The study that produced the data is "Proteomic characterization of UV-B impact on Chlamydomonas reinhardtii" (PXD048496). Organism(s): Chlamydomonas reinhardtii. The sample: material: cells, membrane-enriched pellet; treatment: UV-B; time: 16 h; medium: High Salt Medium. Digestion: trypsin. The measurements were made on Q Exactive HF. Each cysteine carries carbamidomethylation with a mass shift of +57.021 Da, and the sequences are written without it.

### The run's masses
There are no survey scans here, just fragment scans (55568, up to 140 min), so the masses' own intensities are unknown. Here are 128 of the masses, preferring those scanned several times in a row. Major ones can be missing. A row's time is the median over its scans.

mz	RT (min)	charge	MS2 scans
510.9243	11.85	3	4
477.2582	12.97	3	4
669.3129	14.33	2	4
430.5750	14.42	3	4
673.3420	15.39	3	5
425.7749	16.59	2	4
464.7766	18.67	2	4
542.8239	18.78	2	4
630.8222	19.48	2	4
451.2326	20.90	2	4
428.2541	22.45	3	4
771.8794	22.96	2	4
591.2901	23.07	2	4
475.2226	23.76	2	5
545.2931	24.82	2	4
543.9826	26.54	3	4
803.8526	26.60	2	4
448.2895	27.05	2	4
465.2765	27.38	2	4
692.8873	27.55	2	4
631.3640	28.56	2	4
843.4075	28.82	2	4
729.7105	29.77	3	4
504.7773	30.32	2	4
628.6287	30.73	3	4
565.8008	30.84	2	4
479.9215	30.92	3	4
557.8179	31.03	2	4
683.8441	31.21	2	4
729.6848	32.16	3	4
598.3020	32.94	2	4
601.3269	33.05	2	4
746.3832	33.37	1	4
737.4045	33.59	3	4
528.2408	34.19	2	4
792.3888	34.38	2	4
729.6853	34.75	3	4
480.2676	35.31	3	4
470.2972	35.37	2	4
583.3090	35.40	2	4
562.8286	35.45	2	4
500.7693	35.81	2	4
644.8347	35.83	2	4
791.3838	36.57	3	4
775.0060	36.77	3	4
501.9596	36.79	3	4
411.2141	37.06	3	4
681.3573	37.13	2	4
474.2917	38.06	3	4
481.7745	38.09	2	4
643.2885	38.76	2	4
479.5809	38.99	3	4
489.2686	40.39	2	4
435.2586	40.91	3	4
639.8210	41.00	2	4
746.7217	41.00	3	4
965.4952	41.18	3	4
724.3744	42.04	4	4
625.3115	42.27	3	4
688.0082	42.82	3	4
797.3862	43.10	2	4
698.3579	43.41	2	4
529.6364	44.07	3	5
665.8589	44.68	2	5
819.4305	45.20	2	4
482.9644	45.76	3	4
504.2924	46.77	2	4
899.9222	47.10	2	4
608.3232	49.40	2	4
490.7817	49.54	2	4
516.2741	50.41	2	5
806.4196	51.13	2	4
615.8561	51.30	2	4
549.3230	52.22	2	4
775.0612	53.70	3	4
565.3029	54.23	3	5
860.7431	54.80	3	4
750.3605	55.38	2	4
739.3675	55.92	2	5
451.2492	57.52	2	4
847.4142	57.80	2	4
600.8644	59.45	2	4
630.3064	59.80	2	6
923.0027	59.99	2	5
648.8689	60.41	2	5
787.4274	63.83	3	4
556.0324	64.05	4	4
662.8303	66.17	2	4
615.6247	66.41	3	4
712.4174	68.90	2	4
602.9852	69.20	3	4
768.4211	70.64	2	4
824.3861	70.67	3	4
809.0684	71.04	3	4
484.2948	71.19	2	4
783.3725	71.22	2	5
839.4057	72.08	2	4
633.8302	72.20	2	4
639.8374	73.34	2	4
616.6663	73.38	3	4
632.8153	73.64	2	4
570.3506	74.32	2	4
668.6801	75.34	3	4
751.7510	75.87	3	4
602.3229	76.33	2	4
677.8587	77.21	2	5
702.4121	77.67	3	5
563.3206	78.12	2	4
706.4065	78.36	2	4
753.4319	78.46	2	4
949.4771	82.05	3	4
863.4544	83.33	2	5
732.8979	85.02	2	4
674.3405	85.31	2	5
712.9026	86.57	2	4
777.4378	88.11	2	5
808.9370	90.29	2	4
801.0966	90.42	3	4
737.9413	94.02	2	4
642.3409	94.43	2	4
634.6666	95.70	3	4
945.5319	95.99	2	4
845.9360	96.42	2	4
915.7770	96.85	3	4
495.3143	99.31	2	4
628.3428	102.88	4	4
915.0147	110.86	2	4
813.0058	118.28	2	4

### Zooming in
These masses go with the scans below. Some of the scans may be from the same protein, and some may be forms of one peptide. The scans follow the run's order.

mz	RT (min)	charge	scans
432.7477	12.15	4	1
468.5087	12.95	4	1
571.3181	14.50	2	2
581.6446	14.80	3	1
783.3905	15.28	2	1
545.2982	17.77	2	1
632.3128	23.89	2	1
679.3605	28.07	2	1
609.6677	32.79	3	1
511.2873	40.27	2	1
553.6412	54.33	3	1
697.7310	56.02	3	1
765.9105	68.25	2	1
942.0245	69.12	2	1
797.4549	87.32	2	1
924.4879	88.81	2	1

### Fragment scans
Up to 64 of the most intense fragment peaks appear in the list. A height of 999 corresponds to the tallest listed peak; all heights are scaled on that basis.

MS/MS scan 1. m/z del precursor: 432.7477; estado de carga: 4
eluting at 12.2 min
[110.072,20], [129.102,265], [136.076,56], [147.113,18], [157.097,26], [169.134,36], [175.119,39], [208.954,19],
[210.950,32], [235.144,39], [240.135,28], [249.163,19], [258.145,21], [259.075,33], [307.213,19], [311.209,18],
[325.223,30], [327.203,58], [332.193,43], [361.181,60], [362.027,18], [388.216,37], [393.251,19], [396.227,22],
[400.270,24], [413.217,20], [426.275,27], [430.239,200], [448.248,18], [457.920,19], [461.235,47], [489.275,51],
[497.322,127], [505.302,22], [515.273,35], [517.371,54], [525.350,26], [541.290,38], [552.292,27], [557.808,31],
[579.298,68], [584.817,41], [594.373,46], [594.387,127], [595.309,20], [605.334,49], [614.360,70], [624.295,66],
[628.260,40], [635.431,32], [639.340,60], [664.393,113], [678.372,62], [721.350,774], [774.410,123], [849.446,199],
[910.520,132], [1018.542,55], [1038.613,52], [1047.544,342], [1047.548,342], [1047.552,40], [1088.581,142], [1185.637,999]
Proposed peptides: {"GVTVKPVPTKPYEGQK": "99%"}
Peaks accounted for:
129.102 a2+
136.076 imm. Y
147.113 y1+
157.097 b2+
240.135 b3-H2O+
258.145 b3+
325.223 int(VKP)
327.203 int(PTK)
332.193 y3+
361.181 y6++
461.235 y4+
515.273 y9-H2O++
624.295 y5+
721.350 y6+
849.446 y7+
1047.548 y9+

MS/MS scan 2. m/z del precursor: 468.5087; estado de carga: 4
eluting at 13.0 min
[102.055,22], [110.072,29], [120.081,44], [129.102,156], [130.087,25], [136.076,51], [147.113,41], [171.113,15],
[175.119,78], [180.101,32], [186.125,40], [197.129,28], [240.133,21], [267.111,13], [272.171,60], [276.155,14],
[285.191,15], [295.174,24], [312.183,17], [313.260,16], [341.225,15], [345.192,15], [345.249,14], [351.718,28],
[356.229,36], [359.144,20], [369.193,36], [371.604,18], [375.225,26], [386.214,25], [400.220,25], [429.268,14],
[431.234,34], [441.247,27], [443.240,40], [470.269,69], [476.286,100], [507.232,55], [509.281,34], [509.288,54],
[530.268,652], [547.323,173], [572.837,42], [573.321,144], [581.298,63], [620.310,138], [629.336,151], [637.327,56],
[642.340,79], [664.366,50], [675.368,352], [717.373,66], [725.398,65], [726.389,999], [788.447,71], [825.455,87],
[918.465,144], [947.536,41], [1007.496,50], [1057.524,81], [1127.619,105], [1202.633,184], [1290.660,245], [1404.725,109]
Proposed peptides: {"KAYLAENAGKVPVGSNPR": "99%"}
Peaks accounted for:
102.055 imm. E
136.076 imm. Y
175.119 y1+
186.125 int(GK)
197.129 int(VP)
272.171 y2+
285.191 int(GKV)
345.192 b3-H2O+
356.229 int(AGKV)
386.214 y3+
476.286 b4+
530.268 y5+
547.323 b5+
573.321 b11++
629.336 y6+
726.389 y7+
825.455 y8+
918.465 b9+
1127.619 b11-H2O+

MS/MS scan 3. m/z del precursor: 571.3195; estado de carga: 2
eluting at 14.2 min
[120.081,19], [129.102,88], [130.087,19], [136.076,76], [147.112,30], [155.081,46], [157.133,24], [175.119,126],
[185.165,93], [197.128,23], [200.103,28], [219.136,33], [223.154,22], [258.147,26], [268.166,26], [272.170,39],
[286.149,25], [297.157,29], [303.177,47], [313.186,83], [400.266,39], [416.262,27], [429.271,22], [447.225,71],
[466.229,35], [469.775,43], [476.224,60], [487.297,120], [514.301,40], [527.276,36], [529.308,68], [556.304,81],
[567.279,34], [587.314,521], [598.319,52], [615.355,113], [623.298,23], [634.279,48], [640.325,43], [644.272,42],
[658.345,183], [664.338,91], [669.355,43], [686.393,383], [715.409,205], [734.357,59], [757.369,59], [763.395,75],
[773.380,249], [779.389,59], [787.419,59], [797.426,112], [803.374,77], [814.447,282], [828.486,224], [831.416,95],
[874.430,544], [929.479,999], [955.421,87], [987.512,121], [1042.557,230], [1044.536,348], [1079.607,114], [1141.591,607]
Proposed peptides: {"VLDQAQALQR": "99%"}
Peaks accounted for:
175.119 y1+
185.165 a2+
286.149 y2-NH3+
303.177 y2+
313.186 int(QAL)
416.262 y3+
487.297 y4+
527.276 b5+
598.319 y5-NH3+
615.355 y5+
669.355 y6-NH3+
686.393 y6+
797.426 y7-NH3+
814.447 y7+
929.479 y8+
1042.557 y9+

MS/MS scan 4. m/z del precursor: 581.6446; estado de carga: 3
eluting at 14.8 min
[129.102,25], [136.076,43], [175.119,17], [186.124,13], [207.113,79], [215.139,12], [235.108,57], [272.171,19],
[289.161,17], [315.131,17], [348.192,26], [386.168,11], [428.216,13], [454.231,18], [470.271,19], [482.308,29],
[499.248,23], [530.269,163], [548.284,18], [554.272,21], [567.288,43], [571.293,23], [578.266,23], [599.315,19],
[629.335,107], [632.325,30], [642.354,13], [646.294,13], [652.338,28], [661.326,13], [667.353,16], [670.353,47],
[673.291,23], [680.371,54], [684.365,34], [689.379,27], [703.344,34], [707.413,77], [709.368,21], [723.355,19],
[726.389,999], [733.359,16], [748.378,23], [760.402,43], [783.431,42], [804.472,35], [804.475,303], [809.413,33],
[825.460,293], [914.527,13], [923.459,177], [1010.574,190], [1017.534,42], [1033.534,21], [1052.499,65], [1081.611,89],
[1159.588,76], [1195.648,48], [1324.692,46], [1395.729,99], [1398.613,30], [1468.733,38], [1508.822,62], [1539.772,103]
Compared with scan 2, the neutral mass is about 128.09 Da lighter. The peaks in common include that scan's y1+, y2+, y5+, y6+, y7+ and y8+. Moved by the same mass: scan 2's b4+ to 348.192 (b3+ here).
Proposed peptides: {"AYLAENAGKVPVGSNPR": "99%"}
Peaks accounted for:
136.076 imm. Y
175.119 y1+
186.124 int(GK)
207.113 a2+
235.108 b2+
272.171 y2+
315.131 int(AEN)
348.192 b3+
386.168 int(AENA)
428.216 int(LAEN)
530.269 y5+
629.335 y6+
670.353 b14-H2O++
709.368 y7-NH3+
726.389 y7+
733.359 b7+
825.460 y8+
1010.574 y10+
1017.534 b10+
1081.611 y11+
1195.648 y12+
1324.692 y13+
1395.729 y14+
1508.822 y15+

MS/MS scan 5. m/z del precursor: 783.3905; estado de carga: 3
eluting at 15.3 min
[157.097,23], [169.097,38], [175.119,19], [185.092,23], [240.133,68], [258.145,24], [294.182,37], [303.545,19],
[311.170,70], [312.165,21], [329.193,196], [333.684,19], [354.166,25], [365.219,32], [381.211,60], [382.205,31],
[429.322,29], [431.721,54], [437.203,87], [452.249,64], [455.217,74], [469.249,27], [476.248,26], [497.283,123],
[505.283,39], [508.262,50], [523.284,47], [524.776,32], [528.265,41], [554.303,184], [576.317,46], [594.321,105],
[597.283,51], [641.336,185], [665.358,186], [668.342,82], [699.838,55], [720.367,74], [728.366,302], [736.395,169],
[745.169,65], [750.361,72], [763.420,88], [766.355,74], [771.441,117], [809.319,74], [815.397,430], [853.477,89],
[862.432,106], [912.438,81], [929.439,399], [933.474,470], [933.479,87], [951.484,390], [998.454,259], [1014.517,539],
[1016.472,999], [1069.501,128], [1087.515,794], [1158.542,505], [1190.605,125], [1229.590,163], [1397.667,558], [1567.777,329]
Proposed peptides: {"SPPVAAAAAGSAPAAAASNSSSGPAPGR": "99%"}
Peaks accounted for:
157.097 a2+
169.097 int(AP)
175.119 y1+
185.092 b2+
240.133 int(APA)
294.182 int(PPV)
311.170 int(APAA)
312.165 y3-NH3+
329.193 y3+
365.219 int(PPVA)
381.211 b4+
382.205 int(PAAAA)
452.249 b5+
497.283 y5+
523.284 b6+
554.303 y6+
576.317 b7-H2O+
594.321 b7+
641.336 y7+
665.358 b8+
728.366 y8+
736.395 b9+
815.397 y9+
862.432 b11-H2O+
929.439 y10+
933.479 b12-H2O+
951.484 b12+
998.454 y11-H2O+
1016.472 y11+
1069.501 y12-H2O+
1087.515 y12+
1158.542 y13+
1190.605 b15+
1229.590 y14+
1397.667 y16+

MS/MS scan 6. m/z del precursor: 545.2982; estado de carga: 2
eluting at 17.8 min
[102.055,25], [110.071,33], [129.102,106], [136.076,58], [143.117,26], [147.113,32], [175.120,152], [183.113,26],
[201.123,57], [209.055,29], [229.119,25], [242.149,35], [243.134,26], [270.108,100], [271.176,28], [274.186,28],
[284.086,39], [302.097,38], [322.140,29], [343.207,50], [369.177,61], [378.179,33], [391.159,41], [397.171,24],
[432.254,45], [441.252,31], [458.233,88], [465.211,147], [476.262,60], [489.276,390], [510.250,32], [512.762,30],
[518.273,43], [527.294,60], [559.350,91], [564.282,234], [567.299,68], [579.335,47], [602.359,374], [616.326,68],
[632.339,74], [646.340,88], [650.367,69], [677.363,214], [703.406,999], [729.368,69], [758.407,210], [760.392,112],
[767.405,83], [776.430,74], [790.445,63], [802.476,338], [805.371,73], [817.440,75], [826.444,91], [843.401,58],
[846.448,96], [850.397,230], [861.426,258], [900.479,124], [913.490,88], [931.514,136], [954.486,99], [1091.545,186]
Proposed peptides: {"ASEVTLGGSIR": "99%"}
Peaks accounted for:
102.055 imm. E
175.120 y1+
270.108 b3-H2O+
271.176 y2-NH3+
343.207 y7-H2O++
369.177 b4-H2O+
432.254 y4+
489.276 y5+
602.359 y6+
703.406 y7+
802.476 y8+
931.514 y9+

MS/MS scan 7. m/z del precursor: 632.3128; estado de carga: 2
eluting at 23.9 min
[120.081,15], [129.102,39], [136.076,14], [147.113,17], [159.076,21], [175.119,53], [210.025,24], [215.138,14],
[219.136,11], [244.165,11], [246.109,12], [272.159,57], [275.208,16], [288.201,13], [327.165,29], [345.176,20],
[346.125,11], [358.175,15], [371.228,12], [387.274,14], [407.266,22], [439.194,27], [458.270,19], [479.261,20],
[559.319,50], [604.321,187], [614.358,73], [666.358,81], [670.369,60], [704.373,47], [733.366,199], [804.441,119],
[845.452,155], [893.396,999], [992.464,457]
Proposed peptides: {"SALVCEGCVLR": "99%"}
Peaks accounted for:
159.076 b2+
175.119 y1+
244.165 a3+
272.159 b3+
288.201 y2+
371.228 b4+
387.274 y3+
604.321 y5+
733.366 y6+
893.396 y7+
992.464 y8+

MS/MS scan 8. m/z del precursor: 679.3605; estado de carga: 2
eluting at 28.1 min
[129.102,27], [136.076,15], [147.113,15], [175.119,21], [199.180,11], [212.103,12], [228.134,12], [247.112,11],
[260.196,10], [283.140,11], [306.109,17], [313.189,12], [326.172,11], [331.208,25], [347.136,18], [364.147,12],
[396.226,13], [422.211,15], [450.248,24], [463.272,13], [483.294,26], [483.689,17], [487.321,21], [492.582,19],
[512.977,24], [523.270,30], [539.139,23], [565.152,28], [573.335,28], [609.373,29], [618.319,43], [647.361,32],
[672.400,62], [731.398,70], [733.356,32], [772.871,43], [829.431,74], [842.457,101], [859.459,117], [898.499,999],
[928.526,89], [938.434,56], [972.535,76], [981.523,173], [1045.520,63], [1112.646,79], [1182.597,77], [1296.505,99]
Proposed peptides: {"LAGAM[+15.9949]PEVLEGVR": "99%"}
Peaks accounted for:
175.119 y1+
313.189 b4+
326.172 int(PEV)
331.208 y3+
347.136 int(AGAM[+15.9949])
396.226 b5-CH4SO+
523.270 y9++
573.335 y5+
647.361 p-CH4SO++
672.400 y6+
898.499 y8+
1045.520 y9+

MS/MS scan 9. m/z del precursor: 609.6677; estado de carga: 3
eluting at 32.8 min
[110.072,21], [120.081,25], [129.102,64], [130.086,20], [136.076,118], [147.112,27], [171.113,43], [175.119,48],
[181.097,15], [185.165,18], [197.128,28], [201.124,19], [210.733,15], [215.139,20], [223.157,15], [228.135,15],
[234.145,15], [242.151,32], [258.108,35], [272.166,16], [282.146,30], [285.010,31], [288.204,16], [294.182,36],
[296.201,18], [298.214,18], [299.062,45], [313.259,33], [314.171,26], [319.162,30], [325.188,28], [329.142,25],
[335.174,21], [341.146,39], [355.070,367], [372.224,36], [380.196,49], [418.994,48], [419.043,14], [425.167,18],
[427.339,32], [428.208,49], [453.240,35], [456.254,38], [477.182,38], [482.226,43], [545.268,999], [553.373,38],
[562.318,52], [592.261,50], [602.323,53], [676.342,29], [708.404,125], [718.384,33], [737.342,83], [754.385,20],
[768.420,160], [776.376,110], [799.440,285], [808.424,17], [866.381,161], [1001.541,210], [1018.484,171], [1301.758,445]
Proposed peptides: {"VAAADVPTTPTAVATLNSK": "90%"}
Peaks accounted for:
129.102 y1-H2O+
130.086 y1-NH3+
147.112 y1+
171.113 b2+
234.145 y2+
242.151 b3+
428.208 b5+
562.318 y5+
602.323 y12++
808.424 b9-H2O+

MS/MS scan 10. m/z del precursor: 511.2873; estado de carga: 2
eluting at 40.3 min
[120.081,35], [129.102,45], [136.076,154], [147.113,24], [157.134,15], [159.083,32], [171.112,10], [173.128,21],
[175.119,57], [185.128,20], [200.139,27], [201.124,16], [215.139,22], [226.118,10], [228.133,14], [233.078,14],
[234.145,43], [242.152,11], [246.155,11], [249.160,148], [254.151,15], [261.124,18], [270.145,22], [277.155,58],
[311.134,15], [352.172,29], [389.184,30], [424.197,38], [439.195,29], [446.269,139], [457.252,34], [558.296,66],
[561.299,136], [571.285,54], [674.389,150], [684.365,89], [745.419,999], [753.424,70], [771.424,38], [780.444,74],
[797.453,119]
Proposed peptides: {"YLALDSLAR": "99%"}
Peaks accounted for:
136.076 imm. Y
157.134 int(LA-CO)
173.128 int(SL-CO)
175.119 y1+
185.128 int(LA)
201.124 int(SL)
246.155 y2+
249.160 a2+
277.155 b2+
446.269 y4+
558.296 b5-H2O+
561.299 y5+
674.389 y6+
745.419 y7+

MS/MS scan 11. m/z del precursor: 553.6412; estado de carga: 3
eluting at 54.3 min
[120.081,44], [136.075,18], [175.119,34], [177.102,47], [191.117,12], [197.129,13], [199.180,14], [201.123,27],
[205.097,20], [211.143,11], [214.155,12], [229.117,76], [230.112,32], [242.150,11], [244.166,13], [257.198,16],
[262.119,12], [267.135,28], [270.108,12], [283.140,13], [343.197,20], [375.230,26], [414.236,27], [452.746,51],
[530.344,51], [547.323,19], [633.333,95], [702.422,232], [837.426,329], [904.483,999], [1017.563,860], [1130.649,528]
Proposed peptides: {"LDATQLLSDTANLRK": "90%"}
Peaks accounted for:
201.123 a2+
214.155 int(QL-CO)
229.117 b2+
230.112 int(TQ)
242.150 int(QL)
343.197 y6-NH3++
414.236 int(ATQL)
452.746 y8++
530.344 y4+
702.422 y6+
904.483 y8+
1017.563 y9+
1130.649 y10+

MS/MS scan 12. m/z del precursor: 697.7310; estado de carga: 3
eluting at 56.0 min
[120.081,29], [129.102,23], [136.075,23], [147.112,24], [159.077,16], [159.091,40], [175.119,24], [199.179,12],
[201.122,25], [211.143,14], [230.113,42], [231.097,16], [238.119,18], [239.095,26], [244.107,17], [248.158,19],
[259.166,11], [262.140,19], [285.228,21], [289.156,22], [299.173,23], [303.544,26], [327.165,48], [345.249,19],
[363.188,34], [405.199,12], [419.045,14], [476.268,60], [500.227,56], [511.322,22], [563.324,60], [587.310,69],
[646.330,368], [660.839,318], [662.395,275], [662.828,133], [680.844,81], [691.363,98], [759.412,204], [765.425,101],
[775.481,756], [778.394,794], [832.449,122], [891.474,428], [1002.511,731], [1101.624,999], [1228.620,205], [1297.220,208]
Proposed peptides: {"ILQAHVIPSAAVLSSQLTDK": "99%"}
Peaks accounted for:
129.102 y1-H2O+
147.112 y1+
199.179 a2+
201.122 int(LS)
211.143 int(IP)
262.140 y2+
327.165 int(PSAA)
363.188 y3+
476.268 y4+
563.324 b5+
587.310 y5-NH3+
662.395 b6+
691.363 y6+
775.481 b7+
778.394 y7+
891.474 y8+
1101.624 b11+
Looks chimeric with: TGAM[+15.9949]NSGDGIAVGWLGHASFK (3+), giving b2+ 159.077, b3+ 230.113, y6+ 646.330, y7+ 759.412, y9+ 1002.511

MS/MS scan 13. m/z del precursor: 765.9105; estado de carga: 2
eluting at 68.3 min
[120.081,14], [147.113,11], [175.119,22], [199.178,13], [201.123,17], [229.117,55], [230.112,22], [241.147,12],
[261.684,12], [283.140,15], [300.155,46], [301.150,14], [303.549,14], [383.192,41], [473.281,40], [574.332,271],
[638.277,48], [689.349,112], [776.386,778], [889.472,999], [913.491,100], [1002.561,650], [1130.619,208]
Against scan 11, this peptide measures about 128.10 Da lighter. The peaks in common include that scan's b2+. Shifted by that mass: scan 11's y6+ to 574.332 (y5+ here), y8+ to 776.386 (y7+ here), y9+ to 889.472 (y8+ here), y10+ to 1002.561 (y9+ here).
Proposed peptides: {"LDATQLLSDTANLR": "99%"}
Peaks accounted for:
175.119 y1+
201.123 a2+
229.117 b2+
230.112 int(TQ)
283.140 int(ATQ-H2O)
300.155 b3+
301.150 int(ATQ)
383.192 b4-H2O+
473.281 y4+
574.332 y5+
689.349 y6+
776.386 y7+
889.472 y8+
1002.561 y9+
1130.619 y10+

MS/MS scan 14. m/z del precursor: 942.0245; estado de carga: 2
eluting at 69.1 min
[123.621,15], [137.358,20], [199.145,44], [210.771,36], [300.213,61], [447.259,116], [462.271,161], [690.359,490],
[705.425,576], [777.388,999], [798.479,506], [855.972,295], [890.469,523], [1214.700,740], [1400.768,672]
Proposed peptides: {"VVVGQDALMATPAASALIR": "60%"}
Peaks accounted for:
199.145 b2+
798.479 y8+
1214.700 y12+
1400.768 y14+

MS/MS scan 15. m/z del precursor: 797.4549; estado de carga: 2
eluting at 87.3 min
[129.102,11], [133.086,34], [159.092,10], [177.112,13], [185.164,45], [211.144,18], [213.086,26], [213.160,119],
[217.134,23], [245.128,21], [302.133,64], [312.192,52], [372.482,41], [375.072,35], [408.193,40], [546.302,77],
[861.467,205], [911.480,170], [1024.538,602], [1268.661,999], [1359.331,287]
Proposed peptides: {"VLIPFYTTIASAAAR": "90%"}
Peaks accounted for:
185.164 a2+
211.144 int(IP)
213.160 b2+
217.134 int(PF-CO)
245.128 int(PF)
408.193 int(PFY)
546.302 y6+
861.467 y9+
1024.538 y10+
1268.661 y12+

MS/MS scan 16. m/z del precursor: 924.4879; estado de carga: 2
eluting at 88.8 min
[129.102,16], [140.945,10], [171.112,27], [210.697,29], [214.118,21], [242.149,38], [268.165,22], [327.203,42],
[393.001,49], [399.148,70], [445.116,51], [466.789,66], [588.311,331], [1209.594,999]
Proposed peptides: {"VAAALNVPFFETPTGWK": "90%"}
Peaks accounted for:
129.102 y1-H2O+
171.112 b2+
214.118 int(NV)
242.149 b3+
327.203 int(LNV)
588.311 y5+
1209.594 y10+

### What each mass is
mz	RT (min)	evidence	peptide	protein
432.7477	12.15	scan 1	GVTVKPVPTKPYEGQK	phosphoglucomutase (alpha-D-glucose-1,6-bisphosphate-dependent) (A8J8Z1)
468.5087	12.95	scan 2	KAYLAENAGKVPVGSNPR	Large ribosomal subunit protein bL28c (A8HWS8)
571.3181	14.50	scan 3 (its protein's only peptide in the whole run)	VLDQAQALQR	3-methyl-2-oxobutanoate hydroxymethyltransferase (A0A2K3D2Q6) (rests on one peptide)
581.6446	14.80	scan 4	AYLAENAGKVPVGSNPR	Large ribosomal subunit protein bL28c (A8HWS8)
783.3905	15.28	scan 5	SPPVAAAAAGSAPAAAASNSSSGPAPGR	Uncharacterized protein (A0A2K3DTG8)
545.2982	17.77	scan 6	ASEVTLGGSIR	Uncharacterized protein (A0A2K3DTG8)
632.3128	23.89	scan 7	SALVCEGCVLR	Translation initiation factor eIF2B subunit epsilon (A0A2K3D371)
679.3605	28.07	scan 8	LAGAM[+15.9949]PEVLEGVR	Clathrin adaptor alpha/beta/gamma-adaptin appendage Ig-like subdomain domain-containing protein (A0A2K3D282)
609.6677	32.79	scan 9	VAAADVPTTPTAVATLNSK	FAS1 domain-containing protein (A8JDR9)
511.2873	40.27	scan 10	YLALDSLAR	Clathrin adaptor alpha/beta/gamma-adaptin appendage Ig-like subdomain domain-containing protein (A0A2K3D282)
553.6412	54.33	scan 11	LDATQLLSDTANLRK	FAS1 domain-containing protein (A8JDR9)
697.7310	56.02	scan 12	ILQAHVIPSAAVLSSQLTDK	FAS1 domain-containing protein (A8JDR9)
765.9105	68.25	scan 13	LDATQLLSDTANLR	FAS1 domain-containing protein (A8JDR9)
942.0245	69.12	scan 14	VVVGQDALMATPAASALIR (uncertain)	phosphoglucomutase (alpha-D-glucose-1,6-bisphosphate-dependent) (A8J8Z1), if the peptide is right
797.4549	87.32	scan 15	VLIPFYTTIASAAAR	FAS1 domain-containing protein (A8JDR9)
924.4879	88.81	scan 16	VAAALNVPFFETPTGWK	phosphoglucomutase (alpha-D-glucose-1,6-bisphosphate-dependent) (A8J8Z1)

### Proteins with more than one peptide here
- Scans 1 and 16: 2 peptides of phosphoglucomutase (alpha-D-glucose-1,6-bisphosphate-dependent) (CHLRE_06g278210v5, A8J8Z1). These scans cover residues 44-59 and 378-394 of its 600 residues. Scan 14 may belong here too.
- Scans 2 and 4: 2 peptides of Large ribosomal subunit protein bL28c (CHLRE_06g265800v5, A8HWS8). These scans cover residues 120-137 of its 195 residues.
- Scans 5 and 6: 2 peptides of Uncharacterized protein (CHLRE_04g217933v5, A0A2K3DTG8). These scans cover residues 215-242 and 288-298 of its 357 residues.
- Scans 8 and 10: 2 peptides of Clathrin adaptor alpha/beta/gamma-adaptin appendage Ig-like subdomain domain-containing protein (CHLRE_12g488850v5, A0A2K3D282). These scans cover residues 365-386 of its 1162 residues.
- Scans 9, 11, 12, 13 and 15: 5 peptides of FAS1 domain-containing protein (CHLRE_12g492600v5, A8JDR9). These scans cover residues 166-180, 245-263 and 377-411 of its 521 residues.